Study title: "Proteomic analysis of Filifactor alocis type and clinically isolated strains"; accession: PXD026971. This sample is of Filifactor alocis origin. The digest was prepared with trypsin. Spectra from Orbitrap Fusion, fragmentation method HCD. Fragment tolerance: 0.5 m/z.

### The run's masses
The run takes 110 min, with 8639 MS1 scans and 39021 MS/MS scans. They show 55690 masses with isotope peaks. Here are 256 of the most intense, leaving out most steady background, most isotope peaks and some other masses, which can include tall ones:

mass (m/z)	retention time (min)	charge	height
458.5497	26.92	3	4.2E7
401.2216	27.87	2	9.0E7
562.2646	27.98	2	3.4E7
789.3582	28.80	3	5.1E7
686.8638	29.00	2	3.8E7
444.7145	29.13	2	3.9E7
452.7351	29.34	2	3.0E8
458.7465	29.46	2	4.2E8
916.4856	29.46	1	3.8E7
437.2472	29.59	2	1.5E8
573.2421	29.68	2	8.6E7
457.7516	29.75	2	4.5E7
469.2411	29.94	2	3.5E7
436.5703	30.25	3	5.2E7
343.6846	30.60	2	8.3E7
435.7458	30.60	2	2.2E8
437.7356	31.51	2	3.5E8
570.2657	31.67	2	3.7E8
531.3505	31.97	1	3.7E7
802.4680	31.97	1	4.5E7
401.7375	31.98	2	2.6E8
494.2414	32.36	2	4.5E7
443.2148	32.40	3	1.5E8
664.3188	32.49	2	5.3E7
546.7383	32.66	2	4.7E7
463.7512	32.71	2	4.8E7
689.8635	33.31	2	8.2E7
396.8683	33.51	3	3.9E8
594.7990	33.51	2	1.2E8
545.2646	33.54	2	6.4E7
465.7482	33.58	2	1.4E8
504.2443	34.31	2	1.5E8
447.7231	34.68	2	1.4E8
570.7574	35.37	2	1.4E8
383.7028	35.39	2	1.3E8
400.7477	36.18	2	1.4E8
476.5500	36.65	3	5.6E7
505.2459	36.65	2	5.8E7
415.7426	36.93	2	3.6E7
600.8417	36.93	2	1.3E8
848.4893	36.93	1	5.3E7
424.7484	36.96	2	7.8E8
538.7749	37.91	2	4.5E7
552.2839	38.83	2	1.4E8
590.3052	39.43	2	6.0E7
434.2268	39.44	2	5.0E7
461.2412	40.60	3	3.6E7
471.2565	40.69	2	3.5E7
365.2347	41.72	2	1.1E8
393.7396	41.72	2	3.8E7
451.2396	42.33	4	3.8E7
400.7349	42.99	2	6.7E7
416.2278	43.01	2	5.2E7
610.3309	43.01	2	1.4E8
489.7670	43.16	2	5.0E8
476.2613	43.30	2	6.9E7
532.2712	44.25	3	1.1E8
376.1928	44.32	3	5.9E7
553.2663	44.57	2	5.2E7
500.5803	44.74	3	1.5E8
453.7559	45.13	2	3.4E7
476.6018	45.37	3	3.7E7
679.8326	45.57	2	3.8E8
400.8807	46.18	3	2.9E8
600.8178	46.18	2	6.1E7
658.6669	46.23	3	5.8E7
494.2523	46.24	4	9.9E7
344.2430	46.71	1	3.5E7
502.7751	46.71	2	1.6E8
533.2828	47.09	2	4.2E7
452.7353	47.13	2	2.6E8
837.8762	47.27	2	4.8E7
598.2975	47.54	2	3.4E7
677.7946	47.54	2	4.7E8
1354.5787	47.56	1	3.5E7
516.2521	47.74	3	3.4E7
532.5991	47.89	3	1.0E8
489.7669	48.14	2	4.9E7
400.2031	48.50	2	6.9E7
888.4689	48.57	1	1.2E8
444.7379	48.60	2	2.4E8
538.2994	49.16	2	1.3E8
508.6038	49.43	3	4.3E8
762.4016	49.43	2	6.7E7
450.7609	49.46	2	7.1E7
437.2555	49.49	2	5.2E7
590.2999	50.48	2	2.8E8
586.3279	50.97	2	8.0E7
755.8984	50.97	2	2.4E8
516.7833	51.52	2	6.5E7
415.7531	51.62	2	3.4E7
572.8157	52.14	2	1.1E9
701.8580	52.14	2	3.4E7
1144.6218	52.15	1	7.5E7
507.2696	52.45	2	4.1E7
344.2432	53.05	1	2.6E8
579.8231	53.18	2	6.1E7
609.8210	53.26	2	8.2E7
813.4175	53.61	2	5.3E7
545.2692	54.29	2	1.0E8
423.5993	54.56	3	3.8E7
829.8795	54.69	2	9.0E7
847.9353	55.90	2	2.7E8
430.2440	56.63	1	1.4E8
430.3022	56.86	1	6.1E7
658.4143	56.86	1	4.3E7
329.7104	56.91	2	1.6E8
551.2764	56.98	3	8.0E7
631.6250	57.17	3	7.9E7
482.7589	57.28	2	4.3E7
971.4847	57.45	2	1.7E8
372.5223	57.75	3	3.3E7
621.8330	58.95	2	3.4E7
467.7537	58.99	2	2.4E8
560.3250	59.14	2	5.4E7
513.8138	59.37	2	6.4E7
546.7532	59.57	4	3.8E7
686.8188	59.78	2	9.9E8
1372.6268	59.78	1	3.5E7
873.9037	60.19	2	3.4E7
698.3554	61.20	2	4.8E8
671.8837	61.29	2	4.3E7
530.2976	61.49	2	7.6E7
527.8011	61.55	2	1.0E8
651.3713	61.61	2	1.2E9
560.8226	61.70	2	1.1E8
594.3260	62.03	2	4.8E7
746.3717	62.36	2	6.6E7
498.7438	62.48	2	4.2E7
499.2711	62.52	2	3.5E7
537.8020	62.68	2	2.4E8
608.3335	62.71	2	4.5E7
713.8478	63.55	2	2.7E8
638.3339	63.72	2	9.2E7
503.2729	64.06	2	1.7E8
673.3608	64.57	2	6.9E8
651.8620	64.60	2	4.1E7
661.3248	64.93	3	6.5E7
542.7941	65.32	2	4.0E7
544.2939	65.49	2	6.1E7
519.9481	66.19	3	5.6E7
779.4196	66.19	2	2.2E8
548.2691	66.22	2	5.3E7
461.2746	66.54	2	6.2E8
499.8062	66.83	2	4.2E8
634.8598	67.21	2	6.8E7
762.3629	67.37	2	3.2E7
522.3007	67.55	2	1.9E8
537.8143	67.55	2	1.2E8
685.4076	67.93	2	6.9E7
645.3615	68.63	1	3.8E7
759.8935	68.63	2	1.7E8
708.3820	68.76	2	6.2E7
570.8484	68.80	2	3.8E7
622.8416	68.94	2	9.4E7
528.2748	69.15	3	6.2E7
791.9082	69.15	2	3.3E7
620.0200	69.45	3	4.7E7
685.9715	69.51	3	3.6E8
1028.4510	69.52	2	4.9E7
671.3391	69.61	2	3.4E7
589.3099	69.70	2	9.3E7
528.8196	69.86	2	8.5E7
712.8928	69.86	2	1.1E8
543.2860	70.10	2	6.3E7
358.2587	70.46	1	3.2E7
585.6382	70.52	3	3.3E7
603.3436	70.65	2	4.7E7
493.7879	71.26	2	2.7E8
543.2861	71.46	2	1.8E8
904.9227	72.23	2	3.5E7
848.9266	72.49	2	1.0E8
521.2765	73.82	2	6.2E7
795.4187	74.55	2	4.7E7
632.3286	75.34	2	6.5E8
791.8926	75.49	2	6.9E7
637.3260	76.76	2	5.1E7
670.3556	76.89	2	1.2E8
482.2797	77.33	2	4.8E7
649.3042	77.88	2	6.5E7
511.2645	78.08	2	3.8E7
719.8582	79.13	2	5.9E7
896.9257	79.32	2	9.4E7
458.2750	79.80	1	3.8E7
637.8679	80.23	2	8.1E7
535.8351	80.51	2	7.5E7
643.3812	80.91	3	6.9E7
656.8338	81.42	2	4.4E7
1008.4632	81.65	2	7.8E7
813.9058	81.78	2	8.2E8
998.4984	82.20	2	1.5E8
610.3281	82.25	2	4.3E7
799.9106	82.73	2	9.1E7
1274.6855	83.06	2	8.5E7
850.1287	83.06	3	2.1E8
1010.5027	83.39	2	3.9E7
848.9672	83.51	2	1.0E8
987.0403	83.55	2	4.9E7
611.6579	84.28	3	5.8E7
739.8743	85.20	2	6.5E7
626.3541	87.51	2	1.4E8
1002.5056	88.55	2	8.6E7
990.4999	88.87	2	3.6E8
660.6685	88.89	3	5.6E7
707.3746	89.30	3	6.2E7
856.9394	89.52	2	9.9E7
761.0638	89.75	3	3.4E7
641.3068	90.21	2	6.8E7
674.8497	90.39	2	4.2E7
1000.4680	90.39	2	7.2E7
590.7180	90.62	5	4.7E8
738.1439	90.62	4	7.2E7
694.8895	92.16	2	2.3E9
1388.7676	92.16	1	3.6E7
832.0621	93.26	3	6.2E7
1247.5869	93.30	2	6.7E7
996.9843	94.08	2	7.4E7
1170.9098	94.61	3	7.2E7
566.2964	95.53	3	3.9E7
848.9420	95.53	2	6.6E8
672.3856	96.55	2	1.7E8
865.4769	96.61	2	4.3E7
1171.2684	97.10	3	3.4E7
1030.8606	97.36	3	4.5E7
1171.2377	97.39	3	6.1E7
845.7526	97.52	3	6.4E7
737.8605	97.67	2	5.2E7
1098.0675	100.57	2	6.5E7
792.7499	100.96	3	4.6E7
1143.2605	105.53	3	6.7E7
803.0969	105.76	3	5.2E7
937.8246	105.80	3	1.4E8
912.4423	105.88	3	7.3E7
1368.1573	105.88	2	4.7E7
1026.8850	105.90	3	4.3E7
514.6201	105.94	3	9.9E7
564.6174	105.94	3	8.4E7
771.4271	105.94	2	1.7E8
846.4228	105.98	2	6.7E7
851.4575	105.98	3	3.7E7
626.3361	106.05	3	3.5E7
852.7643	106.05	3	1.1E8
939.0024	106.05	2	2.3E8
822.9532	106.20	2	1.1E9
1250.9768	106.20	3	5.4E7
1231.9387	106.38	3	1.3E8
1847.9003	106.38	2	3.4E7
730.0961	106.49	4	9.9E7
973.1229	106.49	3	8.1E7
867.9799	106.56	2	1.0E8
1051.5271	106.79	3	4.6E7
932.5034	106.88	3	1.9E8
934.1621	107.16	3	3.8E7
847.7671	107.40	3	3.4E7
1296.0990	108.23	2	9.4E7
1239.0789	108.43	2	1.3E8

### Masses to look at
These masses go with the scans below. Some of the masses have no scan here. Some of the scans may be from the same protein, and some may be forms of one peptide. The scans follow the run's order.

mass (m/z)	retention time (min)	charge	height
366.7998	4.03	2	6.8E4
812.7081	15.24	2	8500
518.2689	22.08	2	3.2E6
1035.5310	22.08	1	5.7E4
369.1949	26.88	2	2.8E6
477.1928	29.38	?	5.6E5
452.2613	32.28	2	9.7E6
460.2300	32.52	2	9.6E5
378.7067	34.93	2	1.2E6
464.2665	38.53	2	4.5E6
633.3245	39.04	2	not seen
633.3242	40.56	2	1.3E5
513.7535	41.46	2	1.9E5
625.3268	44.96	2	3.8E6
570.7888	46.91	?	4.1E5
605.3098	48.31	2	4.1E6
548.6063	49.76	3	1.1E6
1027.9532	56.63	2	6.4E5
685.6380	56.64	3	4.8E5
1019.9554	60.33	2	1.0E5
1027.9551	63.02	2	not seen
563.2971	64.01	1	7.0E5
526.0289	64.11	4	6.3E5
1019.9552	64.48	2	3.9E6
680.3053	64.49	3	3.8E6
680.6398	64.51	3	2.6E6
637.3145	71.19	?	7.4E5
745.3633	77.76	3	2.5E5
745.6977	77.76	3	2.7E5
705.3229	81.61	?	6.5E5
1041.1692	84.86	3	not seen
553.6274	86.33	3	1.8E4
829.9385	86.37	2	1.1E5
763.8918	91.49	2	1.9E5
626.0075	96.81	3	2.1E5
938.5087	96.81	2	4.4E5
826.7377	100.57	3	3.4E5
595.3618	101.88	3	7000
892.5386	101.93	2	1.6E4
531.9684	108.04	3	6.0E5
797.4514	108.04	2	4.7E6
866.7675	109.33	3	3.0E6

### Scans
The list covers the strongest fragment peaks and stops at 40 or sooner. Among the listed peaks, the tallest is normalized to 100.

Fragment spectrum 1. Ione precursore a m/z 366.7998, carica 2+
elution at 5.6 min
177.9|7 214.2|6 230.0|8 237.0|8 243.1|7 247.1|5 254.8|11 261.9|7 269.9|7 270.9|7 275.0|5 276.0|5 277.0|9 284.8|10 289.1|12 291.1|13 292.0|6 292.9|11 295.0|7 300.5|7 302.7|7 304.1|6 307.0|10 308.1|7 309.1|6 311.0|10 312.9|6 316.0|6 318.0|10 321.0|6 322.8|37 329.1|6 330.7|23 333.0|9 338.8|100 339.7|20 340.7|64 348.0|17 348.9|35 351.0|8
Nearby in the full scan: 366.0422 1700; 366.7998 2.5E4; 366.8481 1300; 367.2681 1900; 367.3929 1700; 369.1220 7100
Ion assignments: nothing assigned
Proposed sequence: none found

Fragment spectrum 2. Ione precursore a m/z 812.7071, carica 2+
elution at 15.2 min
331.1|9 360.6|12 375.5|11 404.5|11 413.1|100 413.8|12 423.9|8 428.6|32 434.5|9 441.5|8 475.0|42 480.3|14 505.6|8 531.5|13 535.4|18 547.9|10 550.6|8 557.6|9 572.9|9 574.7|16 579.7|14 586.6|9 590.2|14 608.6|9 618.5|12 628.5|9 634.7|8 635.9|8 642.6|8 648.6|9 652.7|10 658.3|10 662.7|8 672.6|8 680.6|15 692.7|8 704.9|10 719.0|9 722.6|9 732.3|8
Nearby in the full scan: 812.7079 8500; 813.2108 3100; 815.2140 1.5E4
Ion assignments: nothing assigned
Proposed sequence: none found

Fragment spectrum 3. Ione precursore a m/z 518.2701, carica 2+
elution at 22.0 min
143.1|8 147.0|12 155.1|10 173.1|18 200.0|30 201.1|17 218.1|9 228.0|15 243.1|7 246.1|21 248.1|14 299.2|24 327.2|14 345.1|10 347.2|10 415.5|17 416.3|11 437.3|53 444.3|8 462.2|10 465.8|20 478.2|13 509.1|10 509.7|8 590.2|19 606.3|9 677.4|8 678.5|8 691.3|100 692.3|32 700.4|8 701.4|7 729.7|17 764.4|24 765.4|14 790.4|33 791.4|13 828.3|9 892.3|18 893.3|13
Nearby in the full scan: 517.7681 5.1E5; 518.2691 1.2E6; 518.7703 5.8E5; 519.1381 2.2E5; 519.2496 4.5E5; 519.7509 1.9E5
Ion assignments:
* 147.0 = y1 +K
* 248.1 = y2 +T
* 347.2 = y3 +V
* 462.2 = y4 +D
* 590.2 = y5 +Q
* 691.3 = y6 +T
* 790.4 = y7 +V
* 246.1 = b3 +SGT
* 345.1 = b4 +V
* 444.3 = y4-H2O
* 437.3 = y8-H2O(2+)
* 228.0 = b3-H2O
* 327.2 = b4-H2O
* 218.1 = a3
* 509.1 = p-H2O(2+)
* 692.3 = y6 isotope
* 791.4 = y7 isotope
Proposed sequence: SGTVTQDVTK
Chance of being right: 99%

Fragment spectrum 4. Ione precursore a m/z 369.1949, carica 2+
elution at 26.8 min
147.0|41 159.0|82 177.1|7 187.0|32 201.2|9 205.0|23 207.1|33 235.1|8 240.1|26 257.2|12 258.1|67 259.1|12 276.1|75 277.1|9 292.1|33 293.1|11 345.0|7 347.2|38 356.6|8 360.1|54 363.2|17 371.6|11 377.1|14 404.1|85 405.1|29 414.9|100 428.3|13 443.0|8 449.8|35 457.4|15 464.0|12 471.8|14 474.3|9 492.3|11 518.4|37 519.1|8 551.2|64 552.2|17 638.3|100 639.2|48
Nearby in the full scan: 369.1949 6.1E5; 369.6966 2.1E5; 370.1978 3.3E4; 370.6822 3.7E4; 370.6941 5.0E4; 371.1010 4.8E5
Ion assignments:
* 147.0 = y1 +K
* 276.1 = y2 +E
* 347.2 = y3 +A
* 404.1 = y4 +G
* 551.2 = y5 +F
* 638.3 = y6 +S
* 187.0 = b2 +VS
* 159.0 = a2
* 363.2 = a4
* 360.1 = p-H2O(2+)
* 405.1 = y4 isotope
* 552.2 = y5 isotope
* 639.2 = y6 isotope
Proposed sequence: VSFGAEK
Chance of being right: 98%

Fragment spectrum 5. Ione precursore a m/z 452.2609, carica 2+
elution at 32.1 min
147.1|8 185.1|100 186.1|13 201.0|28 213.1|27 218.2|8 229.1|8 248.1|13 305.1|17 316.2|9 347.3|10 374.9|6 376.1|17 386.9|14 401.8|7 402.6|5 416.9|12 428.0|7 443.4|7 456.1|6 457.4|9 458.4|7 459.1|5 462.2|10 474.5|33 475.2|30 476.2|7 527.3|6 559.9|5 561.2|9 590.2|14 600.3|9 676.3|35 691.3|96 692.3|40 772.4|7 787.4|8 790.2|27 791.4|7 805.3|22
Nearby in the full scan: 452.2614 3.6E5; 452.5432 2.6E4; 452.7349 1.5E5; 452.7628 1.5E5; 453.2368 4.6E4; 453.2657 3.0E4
Ion assignments:
* 147.1 = y1 +K
* 218.2 = y2 +A
* 305.1 = y3 +S
* 376.1 = y4 +A
* 475.2 = y5 +V
* 590.2 = y6 +D
* 691.3 = y7 +T
* 790.2 = y8 +V
* 213.1 = b2 +IV
* 201.0 = y2-NH3
* 229.1 = y5-H2O(2+)
* 772.4 = y8-H2O
* 185.1 = a2
* 443.4 = p-H2O(2+)
* 476.2 = y5 isotope
* 692.3 = y7 isotope
* 791.4 = y8 isotope
Proposed sequence: IVTDVASAK
Chance of being right: 99%

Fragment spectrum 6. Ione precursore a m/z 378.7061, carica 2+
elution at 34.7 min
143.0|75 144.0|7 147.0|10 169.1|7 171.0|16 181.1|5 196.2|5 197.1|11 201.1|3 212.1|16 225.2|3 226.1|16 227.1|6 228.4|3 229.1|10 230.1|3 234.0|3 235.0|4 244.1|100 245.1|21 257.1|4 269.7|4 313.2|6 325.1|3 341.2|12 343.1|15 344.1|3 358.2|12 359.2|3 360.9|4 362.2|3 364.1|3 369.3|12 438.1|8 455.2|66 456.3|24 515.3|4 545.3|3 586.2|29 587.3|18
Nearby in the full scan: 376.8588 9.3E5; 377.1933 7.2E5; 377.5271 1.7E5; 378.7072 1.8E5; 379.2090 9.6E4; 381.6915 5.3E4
Ion assignments:
* 147.0 = y1 +K
* 244.1 = y2 +P
* 358.2 = y3 +N
* 455.2 = y4 +P
* 586.2 = y5 +M
* 171.0 = b2 +GL
* 226.1 = y2-H2O
* 143.0 = a2
* 359.2 = y3 isotope
* 456.3 = y4 isotope
Proposed sequence: GLMPNPK
Chance of being right: 80%

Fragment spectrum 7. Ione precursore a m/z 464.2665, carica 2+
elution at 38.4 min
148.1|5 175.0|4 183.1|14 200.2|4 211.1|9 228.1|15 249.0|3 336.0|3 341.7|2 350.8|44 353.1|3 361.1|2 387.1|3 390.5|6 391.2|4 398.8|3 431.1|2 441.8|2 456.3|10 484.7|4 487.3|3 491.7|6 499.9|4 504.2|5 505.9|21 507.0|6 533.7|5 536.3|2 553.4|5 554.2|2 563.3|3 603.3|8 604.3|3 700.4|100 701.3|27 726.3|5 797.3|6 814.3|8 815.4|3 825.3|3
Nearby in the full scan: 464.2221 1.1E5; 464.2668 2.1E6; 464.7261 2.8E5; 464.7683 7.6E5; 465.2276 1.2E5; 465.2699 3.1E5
Ion assignments:
* 148.1 = y1 +E
* 249.0 = y2 +T
* 504.2 = y4 +RV
* 603.3 = y5 +V
* 700.4 = y6 +P
* 350.8 = y6(2+)
* 814.3 = y7 +N
* 228.1 = b2 +IN
* 487.3 = y4-NH3
* 797.3 = y7-NH3
* 211.1 = b2-NH3
* 563.3 = b5-NH3
* 200.2 = a2
* 604.3 = y5 isotope
* 701.3 = y6 isotope
* 815.4 = y7 isotope
Proposed sequence: INPVRVTE
Chance of being right: 99%

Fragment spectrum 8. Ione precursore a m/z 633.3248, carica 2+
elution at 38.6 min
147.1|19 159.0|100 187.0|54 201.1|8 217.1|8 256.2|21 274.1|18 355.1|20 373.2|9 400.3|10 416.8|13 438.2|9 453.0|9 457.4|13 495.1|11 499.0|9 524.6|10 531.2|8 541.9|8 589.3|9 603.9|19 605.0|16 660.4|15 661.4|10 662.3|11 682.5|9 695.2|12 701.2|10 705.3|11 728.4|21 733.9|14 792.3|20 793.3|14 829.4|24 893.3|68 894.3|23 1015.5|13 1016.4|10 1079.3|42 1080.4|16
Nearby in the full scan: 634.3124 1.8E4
Ion assignments:
* 147.1 = y1 +K
* 400.3 = y4 +PGV
* 705.3 = y7 +TM[+15.9949]G
* 792.3 = y8 +S
* 893.3 = y9 +T
* 1079.3 = y11 +SV
* 187.0 = b2 +SV
* 274.1 = b3 +S
* 373.2 = b4 +V
* 662.3 = b7 +TST
* 355.1 = b4-H2O
* 159.0 = a2
* 894.3 = y9 isotope
* 1080.4 = y11 isotope
Proposed sequence: SVSVTSTM[+15.9949]GPGVK
Chance of being right: 99%

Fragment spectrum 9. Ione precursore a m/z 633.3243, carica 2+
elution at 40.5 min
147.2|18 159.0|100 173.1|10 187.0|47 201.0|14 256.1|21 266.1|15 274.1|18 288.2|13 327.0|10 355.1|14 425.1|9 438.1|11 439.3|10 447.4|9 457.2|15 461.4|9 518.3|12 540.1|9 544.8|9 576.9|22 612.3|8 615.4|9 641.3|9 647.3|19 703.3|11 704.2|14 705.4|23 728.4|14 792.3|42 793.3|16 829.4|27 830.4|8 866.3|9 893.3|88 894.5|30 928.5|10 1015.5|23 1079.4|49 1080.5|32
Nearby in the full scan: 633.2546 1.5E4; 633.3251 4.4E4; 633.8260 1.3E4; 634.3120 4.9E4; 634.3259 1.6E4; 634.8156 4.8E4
Same precursor as scan 8, but 2 min later. Recurring here: that scan's b2, b3, y7, y8, y9 and y11.
Ion assignments:
* 457.2 = y5
* 705.4 = y7 +TM[+15.9949]
* 792.3 = y8 +S
* 893.3 = y9 +T
* 447.4 = y9(2+)
* 1079.4 = y11 +SV
* 540.1 = y11(2+)
* 187.0 = b2 +SV
* 274.1 = b3 +S
* 866.3 = b9
* 256.1 = b3-H2O
* 355.1 = b4-H2O
* 159.0 = a2
* 793.3 = y8 isotope
* 894.5 = y9 isotope
* 1080.5 = y11 isotope
Proposed sequence: SVSVTSTM[+15.9949]GPGVK
Chance of being right: 99%

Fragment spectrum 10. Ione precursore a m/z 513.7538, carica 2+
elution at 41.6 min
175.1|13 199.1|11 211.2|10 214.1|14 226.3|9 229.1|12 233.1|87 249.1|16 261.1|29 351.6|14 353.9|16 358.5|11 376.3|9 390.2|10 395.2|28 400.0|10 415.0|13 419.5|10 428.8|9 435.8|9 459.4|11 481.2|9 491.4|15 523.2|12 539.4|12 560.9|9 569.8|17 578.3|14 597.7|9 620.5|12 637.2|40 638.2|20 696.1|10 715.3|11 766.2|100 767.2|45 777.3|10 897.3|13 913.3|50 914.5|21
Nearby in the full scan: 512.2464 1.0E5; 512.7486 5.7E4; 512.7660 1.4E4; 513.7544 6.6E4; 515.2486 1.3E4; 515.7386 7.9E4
Ion assignments:
* 175.1 = y1 +R
* 395.2 = y3 +GY
* 523.2 = y4 +Q
* 637.2 = y5 +N
* 766.2 = y6 +E
* 913.3 = y7 +F
* 261.1 = b2 +LF
* 390.2 = b3 +E
* 233.1 = a2
* 638.2 = y5 isotope
* 767.2 = y6 isotope
Proposed sequence: LFENQGYR
Chance of being right: 95%

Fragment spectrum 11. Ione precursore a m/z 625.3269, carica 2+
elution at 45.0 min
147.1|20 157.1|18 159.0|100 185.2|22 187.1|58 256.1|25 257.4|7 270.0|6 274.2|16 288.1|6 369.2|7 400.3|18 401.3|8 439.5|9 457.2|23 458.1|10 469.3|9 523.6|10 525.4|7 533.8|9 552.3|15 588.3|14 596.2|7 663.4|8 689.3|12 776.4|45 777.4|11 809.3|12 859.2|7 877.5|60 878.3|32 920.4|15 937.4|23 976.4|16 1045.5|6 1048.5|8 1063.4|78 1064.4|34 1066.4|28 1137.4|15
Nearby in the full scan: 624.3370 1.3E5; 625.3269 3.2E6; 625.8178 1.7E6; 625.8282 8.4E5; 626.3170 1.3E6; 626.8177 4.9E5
Compared with scan 9, this peptide measures about 15.99 Da lighter. The peaks in common include scan 9's b2, b3 and y5. Shifted by that mass, divided by the ion's charge: that scan's y7 to 689.3, y8 to 776.4, y9 to 877.5, y9(2+) to 439.5, y11 to 1063.4.
Ion assignments:
* 147.1 = y1 +K
* 400.3 = y4 +PGV
* 457.2 = y5 +G
* 588.3 = y6 +M
* 689.3 = y7 +T
* 776.4 = y8 +S
* 877.5 = y9 +T
* 439.5 = y9(2+)
* 976.4 = y10 +V
* 1063.4 = y11 +S
* 187.1 = b2 +SV
* 274.2 = b3 +S
* 1045.5 = y11-H2O
* 256.1 = b3-H2O
* 159.0 = a2
* 777.4 = y8 isotope
* 878.3 = y9 isotope
* 1064.4 = y11 isotope
Proposed sequence: SVSVTSTMGPGVK
Chance of being right: 99%

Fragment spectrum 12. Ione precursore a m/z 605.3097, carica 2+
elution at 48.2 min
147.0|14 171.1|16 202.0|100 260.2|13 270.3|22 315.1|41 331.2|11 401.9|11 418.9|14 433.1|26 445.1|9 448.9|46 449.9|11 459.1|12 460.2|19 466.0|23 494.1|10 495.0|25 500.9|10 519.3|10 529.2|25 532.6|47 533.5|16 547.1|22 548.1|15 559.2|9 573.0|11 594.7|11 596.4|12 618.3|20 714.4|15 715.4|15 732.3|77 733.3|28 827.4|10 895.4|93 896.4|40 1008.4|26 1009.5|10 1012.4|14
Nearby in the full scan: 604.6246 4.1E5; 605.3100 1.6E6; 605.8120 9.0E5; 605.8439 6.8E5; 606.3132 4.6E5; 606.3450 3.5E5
Ion assignments:
* 147.0 = y1 +K
* 260.2 = y2 +L
* 331.2 = y3 +A
* 547.1 = y5 +SE
* 618.3 = y6 +A
* 732.3 = y7 +N
* 895.4 = y8 +Y
* 1008.4 = y9 +L
* 202.0 = b2 +SN
* 315.1 = b3 +L
* 529.2 = y5-H2O
* 460.2 = b4-H2O or y4
* 596.4 = p-H2O(2+)
* 896.4 = y8 isotope
* 1009.5 = y9 isotope
Proposed sequence: SNLYNASEALK
Chance of being right: 99%

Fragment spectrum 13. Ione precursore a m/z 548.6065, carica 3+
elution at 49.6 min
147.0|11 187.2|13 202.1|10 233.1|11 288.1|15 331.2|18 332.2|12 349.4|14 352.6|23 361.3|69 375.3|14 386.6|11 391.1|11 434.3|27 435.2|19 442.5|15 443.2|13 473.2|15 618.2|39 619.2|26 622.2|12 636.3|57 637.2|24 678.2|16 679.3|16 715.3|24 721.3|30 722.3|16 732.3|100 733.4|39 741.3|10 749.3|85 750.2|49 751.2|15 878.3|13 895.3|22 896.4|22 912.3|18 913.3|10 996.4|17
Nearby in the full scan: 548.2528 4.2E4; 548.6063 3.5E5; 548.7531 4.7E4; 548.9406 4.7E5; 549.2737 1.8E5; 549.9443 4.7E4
Compared with scan 12, the neutral mass is about 434.19 Da heavier. Shared peaks include that scan's y1, y3, y6 and y7. Moved by the same mass: that scan's b2 to 636.3 (b5 here).
Ion assignments:
* 147.0 = y1 +K
* 331.2 = y3 +AL
* 618.2 = y6 +ASE
* 732.3 = y7 +N
* 636.3 = b5
* 375.3 = b6(2+) +L
* 912.3 = b7 +Y
* 443.2 = y4-NH3
* 715.3 = y7-NH3
* 721.3 = a6
* 741.3 = y13(2+) or b13-NH3(2+)
* 749.3 = b6 or b13(2+)
* 895.3 = y8 or b7-NH3
* 637.2 = b5 isotope
* 733.4 = y7 isotope
* 913.3 = b7 isotope
Proposed sequence: YDRSNLYNASEALK
Chance of being right: 99%

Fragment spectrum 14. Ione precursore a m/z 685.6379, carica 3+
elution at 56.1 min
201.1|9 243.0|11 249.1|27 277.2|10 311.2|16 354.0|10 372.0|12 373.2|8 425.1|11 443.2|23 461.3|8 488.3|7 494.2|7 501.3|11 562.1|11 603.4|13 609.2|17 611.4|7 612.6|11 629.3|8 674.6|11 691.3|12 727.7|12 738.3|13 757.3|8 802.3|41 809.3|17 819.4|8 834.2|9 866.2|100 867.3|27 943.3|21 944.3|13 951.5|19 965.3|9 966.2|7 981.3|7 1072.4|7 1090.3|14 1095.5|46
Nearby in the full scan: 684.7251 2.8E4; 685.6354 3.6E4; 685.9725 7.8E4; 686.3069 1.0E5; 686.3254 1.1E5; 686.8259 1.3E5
Ion assignments:
* 494.2 = y4
* 609.2 = y5 +D
* 738.3 = y6 +E
* 809.3 = y7 +A
* 866.2 = y8 +G
* 965.3 = y9 +V
* 501.3 = b5
* 629.3 = b6 +Q
* 757.3 = b8 +AG
* 943.3 = b10 +AD
* 1090.3 = b11 +F
* 1095.5 = y10-NH3
* 611.4 = b6-H2O
* 1072.4 = b11-H2O
* 867.3 = y8 isotope
* 944.3 = b10 isotope
Proposed sequence: ATEAQQAGADFVGAEDM[+15.9949]AEK
Chance of being right: 99%

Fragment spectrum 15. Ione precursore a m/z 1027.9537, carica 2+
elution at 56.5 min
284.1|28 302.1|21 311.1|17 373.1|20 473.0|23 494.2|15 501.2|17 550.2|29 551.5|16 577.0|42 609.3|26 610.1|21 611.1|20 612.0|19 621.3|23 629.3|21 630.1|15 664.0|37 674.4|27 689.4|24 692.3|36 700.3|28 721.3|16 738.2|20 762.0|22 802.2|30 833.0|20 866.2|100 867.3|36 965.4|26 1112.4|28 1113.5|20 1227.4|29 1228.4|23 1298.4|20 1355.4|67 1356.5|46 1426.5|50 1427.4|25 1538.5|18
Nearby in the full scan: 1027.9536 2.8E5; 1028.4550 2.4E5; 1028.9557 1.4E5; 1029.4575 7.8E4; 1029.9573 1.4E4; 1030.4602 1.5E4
The same neutral mass as scan 14, in a different charge state and at about the same time. Recurring here: that scan's b5, b6, y4, y5, y6, y8 and y9.
Ion assignments:
* 494.2 = y4
* 609.3 = y5 +D
* 738.2 = y6 +E
* 866.2 = y8 +GA
* 965.4 = y9 +V
* 1112.4 = y10 +F
* 1227.4 = y11 +D
* 1298.4 = y12 +A
* 1355.4 = y13 +G
* 1426.5 = y14 +A
* 302.1 = b3 +ATE
* 373.1 = b4 +A
* 501.2 = b5 +Q
* 629.3 = b6 +Q
* 700.3 = b7 +A
* 721.3 = y6-NH3
* 833.0 = y16-H2O(2+)
* 284.1 = b3-H2O
* 473.0 = a5
* 867.3 = y8 isotope
* 1113.5 = y10 isotope
* 1228.4 = y11 isotope
* 1356.5 = y13 isotope
* 1427.4 = y14 isotope
Proposed sequence: ATEAQQAGADFVGAEDM[+15.9949]AEK
Chance of being right: 99%

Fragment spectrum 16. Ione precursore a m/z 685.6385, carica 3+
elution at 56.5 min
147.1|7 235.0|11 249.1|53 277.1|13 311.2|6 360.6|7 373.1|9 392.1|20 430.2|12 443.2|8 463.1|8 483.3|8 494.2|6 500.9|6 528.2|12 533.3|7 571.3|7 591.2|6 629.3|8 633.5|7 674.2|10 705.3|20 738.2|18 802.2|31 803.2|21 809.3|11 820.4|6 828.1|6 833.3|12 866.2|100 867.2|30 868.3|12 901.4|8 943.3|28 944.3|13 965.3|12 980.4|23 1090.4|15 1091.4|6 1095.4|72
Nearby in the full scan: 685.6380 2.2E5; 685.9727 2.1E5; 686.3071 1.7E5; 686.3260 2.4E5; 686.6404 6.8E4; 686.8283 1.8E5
The same neutral mass as scan 15, at another charge and at about the same time. The peaks in common include that scan's b4, b6, y4, y6, y8 and y9.
Ion assignments:
* 147.1 = y1 +K
* 494.2 = y4 +M[+15.9949]AE
* 738.2 = y6 +ED
* 809.3 = y7 +A
* 866.2 = y8 +G
* 965.3 = y9 +V
* 483.3 = y9(2+)
* 373.1 = b4
* 629.3 = b6 +QQ
* 943.3 = b10
* 1090.4 = b11 +F
* 591.2 = y5-H2O
* 1095.4 = y10-NH3
* 463.1 = b10-H2O(2+)
* 833.3 = y16-NH3(2+) or y16-H2O(2+)
* 867.2 = y8 isotope
* 944.3 = b10 isotope
* 1091.4 = b11 isotope
Proposed sequence: ATEAQQAGADFVGAEDM[+15.9949]AEK
Chance of being right: 99%

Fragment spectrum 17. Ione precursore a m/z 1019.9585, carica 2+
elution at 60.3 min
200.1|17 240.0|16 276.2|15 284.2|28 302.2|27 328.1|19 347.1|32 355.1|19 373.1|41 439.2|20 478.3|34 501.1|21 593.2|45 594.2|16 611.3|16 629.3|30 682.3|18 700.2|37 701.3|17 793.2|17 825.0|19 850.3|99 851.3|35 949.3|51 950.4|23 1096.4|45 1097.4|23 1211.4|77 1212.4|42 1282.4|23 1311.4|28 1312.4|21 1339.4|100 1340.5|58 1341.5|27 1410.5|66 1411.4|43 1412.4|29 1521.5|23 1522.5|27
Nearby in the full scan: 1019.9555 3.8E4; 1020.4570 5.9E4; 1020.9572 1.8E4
Against scan 14, the neutral mass is about 15.99 Da lighter. Recurring here: scan 14's b5 and b6. Shifted by that mass: that scan's y4 to 478.3, y5 to 593.2, y7 to 793.2, y8 to 850.3, y9 to 949.3.
Ion assignments:
* 276.2 = y2 +EK
* 347.1 = y3 +A
* 478.3 = y4 +M
* 593.2 = y5 +D
* 793.2 = y7 +AE
* 850.3 = y8 +G
* 949.3 = y9 +V
* 1096.4 = y10 +F
* 1211.4 = y11 +D
* 1282.4 = y12 +A
* 1339.4 = y13 +G
* 1410.5 = y14 +A
* 302.2 = b3 +ATE
* 373.1 = b4 +A
* 501.1 = b5 +Q
* 629.3 = b6 +Q
* 700.2 = b7 +A
* 1521.5 = y15-NH3
* 825.0 = y16-H2O(2+)
* 284.2 = b3-H2O
* 355.1 = b4-H2O
* 611.3 = b6-H2O
* 682.3 = b7-H2O
* 594.2 = y5 isotope
* 701.3 = b7 isotope
* 851.3 = y8 isotope
* 950.4 = y9 isotope
* 1097.4 = y10 isotope
* 1212.4 = y11 isotope
* 1340.5 = y13 isotope
* 1411.4 = y14 isotope
* 1522.5 = y15-NH3 isotope
Proposed sequence: ATEAQQAGADFVGAEDMAEK
Chance of being right: 99%

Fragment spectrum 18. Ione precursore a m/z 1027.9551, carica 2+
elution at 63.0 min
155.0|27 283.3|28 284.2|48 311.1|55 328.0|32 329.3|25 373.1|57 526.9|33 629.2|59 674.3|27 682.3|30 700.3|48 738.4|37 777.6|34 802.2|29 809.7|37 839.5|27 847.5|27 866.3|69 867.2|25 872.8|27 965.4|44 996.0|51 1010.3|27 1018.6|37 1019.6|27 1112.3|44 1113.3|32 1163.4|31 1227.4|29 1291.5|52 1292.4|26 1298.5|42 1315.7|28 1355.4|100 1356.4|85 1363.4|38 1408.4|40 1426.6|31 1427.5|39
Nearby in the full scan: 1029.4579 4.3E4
Same neutral mass as scan 16, at another charge, but 6 min later. Recurring here: that scan's b4, b6, y6, y8 and y9.
Ion assignments:
* 738.4 = y6
* 866.3 = y8 +GA
* 965.4 = y9 +V
* 1112.3 = y10 +F
* 1227.4 = y11 +D
* 1298.5 = y12 +A
* 1355.4 = y13 +G
* 1426.6 = y14 +A
* 373.1 = b4
* 629.2 = b6 +QQ
* 700.3 = b7 +A
* 329.3 = y3-H2O
* 155.0 = b2-H2O
* 284.2 = b3-H2O
* 682.3 = b7-H2O
* 1018.6 = p-H2O(2+)
* 867.2 = y8 isotope
* 1113.3 = y10 isotope
* 1356.4 = y13 isotope
Proposed sequence: ATEAQQAGADFVGAEDM[+15.9949]AEK
Chance of being right: 99%

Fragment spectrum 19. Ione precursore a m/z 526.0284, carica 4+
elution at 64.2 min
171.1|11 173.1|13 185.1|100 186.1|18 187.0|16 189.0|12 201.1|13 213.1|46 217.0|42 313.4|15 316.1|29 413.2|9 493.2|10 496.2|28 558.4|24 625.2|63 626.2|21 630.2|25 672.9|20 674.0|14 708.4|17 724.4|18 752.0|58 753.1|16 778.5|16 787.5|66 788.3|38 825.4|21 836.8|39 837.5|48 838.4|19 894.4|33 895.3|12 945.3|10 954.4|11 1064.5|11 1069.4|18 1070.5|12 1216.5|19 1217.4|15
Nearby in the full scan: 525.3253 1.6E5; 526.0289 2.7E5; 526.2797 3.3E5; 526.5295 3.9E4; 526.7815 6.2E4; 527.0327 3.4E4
Ion assignments:
* 496.2 = y4
* 625.2 = y5 +E
* 724.4 = y6 +V
* 825.4 = y7 +T
* 413.2 = y7(2+)
* 954.4 = y8 +E
* 1069.4 = y9 +D
* 1216.5 = y10 +F
* 672.9 = y11(2+) +K
* 708.4 = y12(2+) +A
* 752.0 = y13(2+) +S
* 787.5 = y14(2+) +A
* 836.8 = y15(2+) +V
* 558.4 = y15(3+)
* 894.4 = y16(2+) +D
* 945.3 = y17(2+) +T
* 213.1 = b2 +IV
* 778.5 = y14-H2O(2+)
* 185.1 = a2
* 626.2 = y5 isotope
* 1070.5 = y9 isotope
* 1217.4 = y10 isotope
Proposed sequence: IVTDVASAKFDETVEAHIR
Chance of being right: 99%

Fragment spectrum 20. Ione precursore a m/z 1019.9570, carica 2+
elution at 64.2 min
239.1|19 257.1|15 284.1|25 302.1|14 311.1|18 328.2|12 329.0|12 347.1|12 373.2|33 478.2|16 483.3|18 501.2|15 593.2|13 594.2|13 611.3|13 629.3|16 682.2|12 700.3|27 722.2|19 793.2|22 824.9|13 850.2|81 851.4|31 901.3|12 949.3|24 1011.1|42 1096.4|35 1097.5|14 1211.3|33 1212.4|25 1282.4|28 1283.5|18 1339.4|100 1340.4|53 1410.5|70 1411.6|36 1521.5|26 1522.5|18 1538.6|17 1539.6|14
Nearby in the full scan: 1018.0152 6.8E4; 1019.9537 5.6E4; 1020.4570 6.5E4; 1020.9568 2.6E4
Same precursor as scan 17, but 4 min later. The peaks in common include scan 17's y7, y8, y9, y10, y11, y12, y13 and y14.
Ion assignments:
* 347.1 = y3 +AEK
* 478.2 = y4 +M
* 593.2 = y5 +D
* 722.2 = y6 +E
* 793.2 = y7 +A
* 850.2 = y8 +G
* 949.3 = y9 +V
* 1096.4 = y10 +F
* 1211.3 = y11 +D
* 1282.4 = y12 +A
* 1339.4 = y13 +G
* 1410.5 = y14 +A
* 1538.6 = y15 +Q
* 302.1 = b3 +ATE
* 373.2 = b4 +A
* 501.2 = b5 +Q
* 629.3 = b6 +Q
* 700.3 = b7 +A
* 1521.5 = y15-NH3
* 824.9 = y16-H2O(2+)
* 284.1 = b3-H2O
* 611.3 = b6-H2O
* 682.2 = b7-H2O
* 1011.1 = p-H2O(2+)
* 851.4 = y8 isotope
* 1097.5 = y10 isotope
* 1212.4 = y11 isotope
* 1283.5 = y12 isotope
* 1340.4 = y13 isotope
* 1411.6 = y14 isotope
* 1522.5 = y15-NH3 isotope
* 1539.6 = y15 isotope
Proposed sequence: ATEAQQAGADFVGAEDMAEK
Chance of being right: 99%

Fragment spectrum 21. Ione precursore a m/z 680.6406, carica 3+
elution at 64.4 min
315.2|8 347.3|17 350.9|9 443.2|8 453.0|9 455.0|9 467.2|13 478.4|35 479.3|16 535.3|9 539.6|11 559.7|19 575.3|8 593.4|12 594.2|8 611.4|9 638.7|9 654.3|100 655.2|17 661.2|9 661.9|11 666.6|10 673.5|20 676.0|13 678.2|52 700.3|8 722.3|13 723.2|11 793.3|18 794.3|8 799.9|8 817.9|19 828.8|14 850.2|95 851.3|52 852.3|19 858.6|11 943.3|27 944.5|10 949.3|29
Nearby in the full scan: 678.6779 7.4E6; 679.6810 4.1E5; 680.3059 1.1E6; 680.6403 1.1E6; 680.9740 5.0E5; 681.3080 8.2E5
Ion assignments:
* 347.3 = y3 +AEK
* 478.4 = y4 +M
* 593.4 = y5 +D
* 722.3 = y6 +E
* 793.3 = y7 +A
* 850.2 = y8 +G
* 949.3 = y9 +V
* 700.3 = b7
* 943.3 = b10 +GAD
* 575.3 = y5-H2O
* 794.3 = y7 isotope
* 851.3 = y8 isotope
* 944.5 = b10 isotope
Proposed sequence: ATEAQQAGADFVGAEDMAEK selected as M+1
Chance of being right: 99%

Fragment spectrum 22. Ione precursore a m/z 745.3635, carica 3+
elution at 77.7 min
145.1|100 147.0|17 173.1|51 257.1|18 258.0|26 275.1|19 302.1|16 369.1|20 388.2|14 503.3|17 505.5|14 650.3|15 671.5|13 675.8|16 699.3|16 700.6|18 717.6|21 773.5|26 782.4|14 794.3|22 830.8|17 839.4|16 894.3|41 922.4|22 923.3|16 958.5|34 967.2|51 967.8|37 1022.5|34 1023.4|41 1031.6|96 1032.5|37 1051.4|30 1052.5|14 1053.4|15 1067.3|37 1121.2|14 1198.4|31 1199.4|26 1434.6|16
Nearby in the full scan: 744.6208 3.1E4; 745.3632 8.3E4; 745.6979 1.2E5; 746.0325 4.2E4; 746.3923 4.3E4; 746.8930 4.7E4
Ion assignments:
* 147.0 = y1 +K
* 275.1 = y2 +Q
* 388.2 = y3 +I
* 503.3 = y4 +D
* 794.3 = y6 +YQ
* 922.4 = y7 +Q
* 1051.4 = y8 +E
* 1198.4 = y9 +F
* 1434.6 = y11 +HV
* 717.6 = y11(2+)
* 967.2 = y15(2+)
* 1031.6 = y16(2+) +E
* 1067.3 = y17(2+) +A
* 173.1 = b2 +TA
* 302.1 = b3 +E
* 257.1 = y2-H2O
* 258.0 = y2-NH3
* 1022.5 = y16-H2O(2+)
* 145.1 = a2
* 923.3 = y7 isotope
* 1052.5 = y8 isotope
* 1199.4 = y9 isotope
Proposed sequence: TAEEQIQHVFEQYQDIQK
Chance of being right: 99%

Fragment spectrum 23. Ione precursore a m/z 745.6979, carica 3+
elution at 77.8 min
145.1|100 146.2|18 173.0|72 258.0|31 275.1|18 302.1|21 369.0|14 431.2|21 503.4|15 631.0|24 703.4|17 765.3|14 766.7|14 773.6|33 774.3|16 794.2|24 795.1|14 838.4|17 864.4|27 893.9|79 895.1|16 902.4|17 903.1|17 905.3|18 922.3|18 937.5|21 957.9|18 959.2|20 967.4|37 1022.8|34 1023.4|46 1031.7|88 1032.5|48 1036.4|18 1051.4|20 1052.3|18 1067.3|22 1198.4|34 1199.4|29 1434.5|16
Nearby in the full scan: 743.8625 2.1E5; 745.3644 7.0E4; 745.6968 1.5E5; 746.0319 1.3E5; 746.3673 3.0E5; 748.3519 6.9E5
Ion assignments:
* 275.1 = y2 +QK
* 503.4 = y4 +DI
* 631.0 = y5 +Q
* 794.2 = y6 +Y
* 922.3 = y7 +Q
* 1051.4 = y8 +E
* 1198.4 = y9 +F
* 1434.5 = y11 +HV
* 838.4 = y13(2+) +IQ
* 902.4 = y14(2+) +Q
* 967.4 = y15(2+) +E
* 1031.7 = y16(2+) +E
* 1067.3 = y17(2+) +A
* 173.0 = b2 +TA
* 302.1 = b3 +E
* 431.2 = b4 +E
* 937.5 = b8
* 1036.4 = b9 +V
* 258.0 = y2-NH3
* 905.3 = y7-NH3
* 957.9 = y15-H2O(2+)
* 145.1 = a2
* 795.1 = y6 isotope
* 1199.4 = y9 isotope
Proposed sequence: TAEEQIQHVFEQYQDIQK selected as M+1
Chance of being right: 99%

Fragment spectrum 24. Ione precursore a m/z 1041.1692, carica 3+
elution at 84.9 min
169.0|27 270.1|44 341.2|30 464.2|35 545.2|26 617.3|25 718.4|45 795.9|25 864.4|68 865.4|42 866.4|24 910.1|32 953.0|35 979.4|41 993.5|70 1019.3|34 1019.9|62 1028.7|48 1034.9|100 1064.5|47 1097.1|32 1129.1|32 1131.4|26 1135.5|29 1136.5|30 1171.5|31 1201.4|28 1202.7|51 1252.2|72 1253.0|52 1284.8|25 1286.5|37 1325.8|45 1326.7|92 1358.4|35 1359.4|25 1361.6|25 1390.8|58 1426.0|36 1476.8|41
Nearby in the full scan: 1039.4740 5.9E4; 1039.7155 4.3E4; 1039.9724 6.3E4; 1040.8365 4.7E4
Ion assignments: nothing assigned
Proposed sequence: not identified

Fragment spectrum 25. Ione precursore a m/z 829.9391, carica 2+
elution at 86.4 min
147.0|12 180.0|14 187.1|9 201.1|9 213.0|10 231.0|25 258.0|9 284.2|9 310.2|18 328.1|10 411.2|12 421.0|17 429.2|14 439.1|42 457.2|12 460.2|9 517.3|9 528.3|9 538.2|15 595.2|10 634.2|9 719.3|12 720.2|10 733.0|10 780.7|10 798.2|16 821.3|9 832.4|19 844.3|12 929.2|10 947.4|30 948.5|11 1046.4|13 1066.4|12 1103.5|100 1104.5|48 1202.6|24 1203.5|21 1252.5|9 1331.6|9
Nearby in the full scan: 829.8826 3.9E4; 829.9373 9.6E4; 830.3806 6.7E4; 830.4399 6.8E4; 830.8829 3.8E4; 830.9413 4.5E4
Ion assignments:
* 147.0 = y1 +K
* 460.2 = y4 +SLI
* 517.3 = y5 +G
* 719.3 = y7 +MA
* 832.4 = y8 +I
* 947.4 = y9 +D
* 1046.4 = y10 +V
* 1103.5 = y11 +G
* 1202.6 = y12 +V
* 1331.6 = y13 +E
* 328.1 = b3 +EPT
* 457.2 = b4 +E
* 310.2 = b3-H2O
* 439.1 = b4-H2O
* 538.2 = b5-H2O
* 595.2 = b6-H2O
* 528.3 = a5
* 948.5 = y9 isotope
* 1104.5 = y11 isotope
* 1203.5 = y12 isotope
Proposed sequence: EPTEVGVDIMAGSLIK
Chance of being right: 99%

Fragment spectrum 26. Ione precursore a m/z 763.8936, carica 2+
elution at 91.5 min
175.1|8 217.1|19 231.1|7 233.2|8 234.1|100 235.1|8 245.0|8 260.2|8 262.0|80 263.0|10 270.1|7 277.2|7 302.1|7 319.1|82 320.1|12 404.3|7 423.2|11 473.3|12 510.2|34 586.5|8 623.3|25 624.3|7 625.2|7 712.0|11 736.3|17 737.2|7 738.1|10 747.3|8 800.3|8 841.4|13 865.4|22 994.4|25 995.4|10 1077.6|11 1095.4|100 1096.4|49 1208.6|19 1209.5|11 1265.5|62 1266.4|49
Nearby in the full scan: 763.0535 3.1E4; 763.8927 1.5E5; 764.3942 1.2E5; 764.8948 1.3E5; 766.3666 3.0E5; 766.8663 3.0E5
Ion assignments:
* 423.2 = y3 +FEK
* 510.2 = y4 +S
* 623.3 = y5 +L
* 736.3 = y6 +I
* 865.4 = y7 +E
* 994.4 = y8 +E
* 1095.4 = y9 +T
* 1208.6 = y10 +I
* 1265.5 = y11 +G
* 262.0 = b2 +NF
* 319.1 = b3 +G
* 1077.6 = y9-H2O
* 245.0 = b2-NH3
* 302.1 = b3-NH3
* 234.1 = a2
* 404.3 = a4
* 624.3 = y5 isotope
* 737.2 = y6 isotope
* 995.4 = y8 isotope
* 1096.4 = y9 isotope
* 1209.5 = y10 isotope
* 1266.4 = y11 isotope
Proposed sequence: NFGITEEILSFEK
Chance of being right: 99%

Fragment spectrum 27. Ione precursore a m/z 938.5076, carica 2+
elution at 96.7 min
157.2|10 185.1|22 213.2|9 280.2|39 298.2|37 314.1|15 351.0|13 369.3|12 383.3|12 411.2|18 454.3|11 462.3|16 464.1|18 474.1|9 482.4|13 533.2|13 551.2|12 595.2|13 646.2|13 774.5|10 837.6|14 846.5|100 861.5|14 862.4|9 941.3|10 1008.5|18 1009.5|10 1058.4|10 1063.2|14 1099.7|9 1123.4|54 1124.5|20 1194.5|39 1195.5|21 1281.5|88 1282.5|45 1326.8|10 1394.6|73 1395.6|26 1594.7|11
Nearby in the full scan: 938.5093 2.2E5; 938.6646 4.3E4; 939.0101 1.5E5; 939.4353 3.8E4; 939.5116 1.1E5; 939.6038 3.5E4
Ion assignments:
* 462.3 = y4
* 533.2 = y5 +A
* 646.2 = y6 +L
* 774.5 = y7 +Q
* 861.5 = y8 +S
* 1008.5 = y9 +F
* 1123.4 = y10 +D
* 1194.5 = y11 +A
* 1281.5 = y12 +S
* 1394.6 = y13 +L
* 1594.7 = y15 +SI
* 846.5 = y16(2+) +P
* 185.1 = b2 +LA
* 369.3 = b4 +PS
* 482.4 = b5 +I
* 595.2 = b6 +L
* 837.6 = y16-H2O(2+)
* 351.0 = b4-H2O
* 464.1 = b5-H2O
* 157.2 = a2
* 454.3 = a5
* 862.4 = y8 isotope
* 1009.5 = y9 isotope
* 1124.5 = y10 isotope
* 1195.5 = y11 isotope
* 1282.5 = y12 isotope
* 1395.6 = y13 isotope
Proposed sequence: LAPSILSADFSQLAESVK
Chance of being right: 99%

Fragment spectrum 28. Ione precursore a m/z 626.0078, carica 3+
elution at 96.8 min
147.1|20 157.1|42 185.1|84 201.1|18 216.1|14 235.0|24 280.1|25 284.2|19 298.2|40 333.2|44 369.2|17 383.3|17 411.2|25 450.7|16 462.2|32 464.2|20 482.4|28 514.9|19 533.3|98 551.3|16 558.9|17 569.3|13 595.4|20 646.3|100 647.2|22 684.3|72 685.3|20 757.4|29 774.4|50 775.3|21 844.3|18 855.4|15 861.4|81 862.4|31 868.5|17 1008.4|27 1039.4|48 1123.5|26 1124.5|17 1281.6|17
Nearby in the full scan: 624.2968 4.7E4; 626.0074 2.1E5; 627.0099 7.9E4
Same neutral mass as scan 27, at another charge and at about the same time. Recurring here: scan 27's y4, y5, y6, y7, y8, y9, y10 and y12.
Ion assignments:
* 147.1 = y1 +K
* 333.2 = y3 +SV
* 462.2 = y4 +E
* 533.3 = y5 +A
* 646.3 = y6 +L
* 774.4 = y7 +Q
* 861.4 = y8 +S
* 1008.4 = y9 +F
* 1123.5 = y10 +D
* 1281.6 = y12 +SA
* 185.1 = b2 +LA
* 369.2 = b4 +PS
* 482.4 = b5 +I
* 595.4 = b6 +L
* 298.2 = b6(2+)
* 868.5 = b9 +SAD
* 757.4 = y7-NH3
* 844.3 = y8-NH3
* 464.2 = b5-H2O
* 157.1 = a2
* 647.2 = y6 isotope
* 775.3 = y7 isotope
* 862.4 = y8 isotope
* 1124.5 = y10 isotope
Proposed sequence: LAPSILSADFSQLAESVK
Chance of being right: 99%

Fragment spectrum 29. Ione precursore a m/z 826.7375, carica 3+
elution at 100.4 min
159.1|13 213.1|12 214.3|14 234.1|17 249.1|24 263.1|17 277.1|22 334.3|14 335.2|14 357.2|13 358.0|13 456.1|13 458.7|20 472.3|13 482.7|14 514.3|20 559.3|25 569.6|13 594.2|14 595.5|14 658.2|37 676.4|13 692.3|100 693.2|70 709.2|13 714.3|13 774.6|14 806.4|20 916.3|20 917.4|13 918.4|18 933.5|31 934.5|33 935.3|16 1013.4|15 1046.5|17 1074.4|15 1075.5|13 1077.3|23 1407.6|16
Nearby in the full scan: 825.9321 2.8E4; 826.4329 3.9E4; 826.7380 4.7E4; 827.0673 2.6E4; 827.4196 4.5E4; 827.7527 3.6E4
Ion assignments: nothing assigned
Proposed sequence: unassigned

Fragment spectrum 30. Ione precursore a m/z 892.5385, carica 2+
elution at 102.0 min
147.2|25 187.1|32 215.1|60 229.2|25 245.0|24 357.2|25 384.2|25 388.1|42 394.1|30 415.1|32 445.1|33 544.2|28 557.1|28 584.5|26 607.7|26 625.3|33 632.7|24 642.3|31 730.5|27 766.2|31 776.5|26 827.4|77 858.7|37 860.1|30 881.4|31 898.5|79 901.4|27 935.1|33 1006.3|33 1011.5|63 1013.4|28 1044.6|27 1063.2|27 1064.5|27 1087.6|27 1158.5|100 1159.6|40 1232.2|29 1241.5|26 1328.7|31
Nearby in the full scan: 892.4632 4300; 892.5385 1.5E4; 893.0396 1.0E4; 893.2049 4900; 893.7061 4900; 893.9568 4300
Ion assignments:
* 147.2 = y1 +K
* 445.1 = y5
* 544.2 = y6 +V
* 730.5 = y8 +SV
* 827.4 = y9 +P
* 898.5 = y10 +A
* 1011.5 = y11 +L
* 1158.5 = y12 +F
* 1328.7 = y14 +GL
* 215.1 = b2 +TI
* 357.2 = y4-NH3
* 625.3 = y7-H2O
* 776.5 = y16-H2O(2+)
* 187.1 = a2
* 1159.6 = y12 isotope
Proposed sequence: TILQGLFLAPSVVAGAVK
Chance of being right: 99%

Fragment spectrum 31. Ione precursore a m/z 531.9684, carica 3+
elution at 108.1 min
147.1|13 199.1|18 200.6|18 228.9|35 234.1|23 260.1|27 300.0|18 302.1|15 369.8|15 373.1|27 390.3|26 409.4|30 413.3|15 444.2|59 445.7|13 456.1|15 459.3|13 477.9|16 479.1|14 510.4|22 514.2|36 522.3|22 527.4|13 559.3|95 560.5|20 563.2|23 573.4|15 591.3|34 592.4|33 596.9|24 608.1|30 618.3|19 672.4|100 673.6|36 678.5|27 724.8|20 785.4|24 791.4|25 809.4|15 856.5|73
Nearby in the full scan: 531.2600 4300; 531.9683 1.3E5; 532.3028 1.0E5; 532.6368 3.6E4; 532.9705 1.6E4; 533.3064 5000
Ion assignments:
* 147.1 = y1 +K
* 260.1 = y2 +I
* 559.3 = y5 +DAI
* 672.4 = y6 +I
* 785.4 = y7 +L
* 856.5 = y8 +A
* 591.3 = b5
* 809.4 = b7 +FA
* 791.4 = b7-H2O
* 302.1 = a3
* 563.2 = a5
* 444.2 = b4 or y4
* 560.5 = y5 isotope
* 673.6 = y6 isotope
Proposed sequence: LSENFFALIDAIIK
Chance of being right: 99%

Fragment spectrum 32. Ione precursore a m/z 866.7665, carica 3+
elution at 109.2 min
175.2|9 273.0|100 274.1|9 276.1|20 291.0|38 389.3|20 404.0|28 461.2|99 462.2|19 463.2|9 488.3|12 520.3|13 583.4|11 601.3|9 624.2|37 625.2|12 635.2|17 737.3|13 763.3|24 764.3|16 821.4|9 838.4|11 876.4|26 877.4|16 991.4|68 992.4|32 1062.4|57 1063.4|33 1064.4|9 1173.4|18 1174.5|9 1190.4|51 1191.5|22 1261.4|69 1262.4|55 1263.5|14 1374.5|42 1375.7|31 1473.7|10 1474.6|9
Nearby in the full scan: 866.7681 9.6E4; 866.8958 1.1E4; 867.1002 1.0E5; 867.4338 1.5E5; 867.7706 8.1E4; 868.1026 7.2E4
Ion assignments: nothing assigned
Proposed sequence: not identified

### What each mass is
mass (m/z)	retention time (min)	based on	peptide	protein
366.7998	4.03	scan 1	unlabelled	-
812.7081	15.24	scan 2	unlabelled	-
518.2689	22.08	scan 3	SGTVTQDVTK	rplA
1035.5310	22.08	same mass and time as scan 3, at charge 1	SGTVTQDVTK	rplA
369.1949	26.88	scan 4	VSFGAEK	rplA
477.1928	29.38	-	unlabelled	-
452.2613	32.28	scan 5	IVTDVASAK	rplA
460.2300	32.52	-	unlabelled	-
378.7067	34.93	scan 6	GLMPNPK (uncertain)	rplA, if the peptide is right
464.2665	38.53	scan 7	INPVRVTE	rplA
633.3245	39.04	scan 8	SVSVTSTM[+15.9949]GPGVK	rplA
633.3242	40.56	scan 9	SVSVTSTM[+15.9949]GPGVK	rplA
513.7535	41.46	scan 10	LFENQGYR	Aluminum resistance protein (E8RK65)
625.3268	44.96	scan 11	SVSVTSTMGPGVK	rplA
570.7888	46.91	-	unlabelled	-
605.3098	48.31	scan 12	SNLYNASEALK	rplA
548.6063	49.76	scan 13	YDRSNLYNASEALK	rplA
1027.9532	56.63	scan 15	ATEAQQAGADFVGAEDM[+15.9949]AEK	rplA
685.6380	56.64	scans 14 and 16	ATEAQQAGADFVGAEDM[+15.9949]AEK	rplA
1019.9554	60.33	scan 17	ATEAQQAGADFVGAEDMAEK	rplA
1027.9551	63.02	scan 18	ATEAQQAGADFVGAEDM[+15.9949]AEK	rplA
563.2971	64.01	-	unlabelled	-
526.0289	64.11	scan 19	IVTDVASAKFDETVEAHIR	rplA
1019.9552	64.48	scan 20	ATEAQQAGADFVGAEDMAEK	rplA
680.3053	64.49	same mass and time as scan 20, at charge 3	ATEAQQAGADFVGAEDMAEK	rplA
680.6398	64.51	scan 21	ATEAQQAGADFVGAEDMAEK selected as M+1	rplA
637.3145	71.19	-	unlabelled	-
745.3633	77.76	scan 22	TAEEQIQHVFEQYQDIQK	Aluminum resistance protein (E8RK65)
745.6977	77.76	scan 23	TAEEQIQHVFEQYQDIQK selected as M+1	Aluminum resistance protein (E8RK65)
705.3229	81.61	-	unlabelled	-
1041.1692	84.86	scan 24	unlabelled	-
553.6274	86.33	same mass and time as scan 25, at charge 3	EPTEVGVDIMAGSLIK	Aluminum resistance protein (E8RK65)
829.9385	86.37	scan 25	EPTEVGVDIMAGSLIK	Aluminum resistance protein (E8RK65)
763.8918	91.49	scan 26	NFGITEEILSFEK	Aluminum resistance protein (E8RK65)
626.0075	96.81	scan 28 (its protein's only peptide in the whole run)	LAPSILSADFSQLAESVK	rpe (rests on one peptide)
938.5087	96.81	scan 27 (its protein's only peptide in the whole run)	LAPSILSADFSQLAESVK	rpe (rests on one peptide)
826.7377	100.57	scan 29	unlabelled	-
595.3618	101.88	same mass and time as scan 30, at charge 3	TILQGLFLAPSVVAGAVK	Aluminum resistance protein (E8RK65)
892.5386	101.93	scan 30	TILQGLFLAPSVVAGAVK	Aluminum resistance protein (E8RK65)
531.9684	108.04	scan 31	LSENFFALIDAIIK	rplA
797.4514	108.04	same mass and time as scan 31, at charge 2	LSENFFALIDAIIK	rplA
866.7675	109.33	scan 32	unlabelled	-

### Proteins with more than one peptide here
- Scans 3, 4, 5, 7, 8, 9, 11, 12, 13, 14, 15, 16, 17, 18, 19, 20, 21 and 31: 10 peptides of Large ribosomal subunit protein uL1 (rplA, D6GQ79). These scans cover residues 15-47, 84-103, 143-152, 179-199 and 212-232 of its 232 residues. Scan 6 may belong here too.
- Scans 10, 22, 23, 25, 26 and 30: 5 peptides of Aluminum resistance protein (HMPREF0389_01675, E8RK65). These scans cover residues 12-42, 227-242, 287-304 and 312-319 of its 428 residues.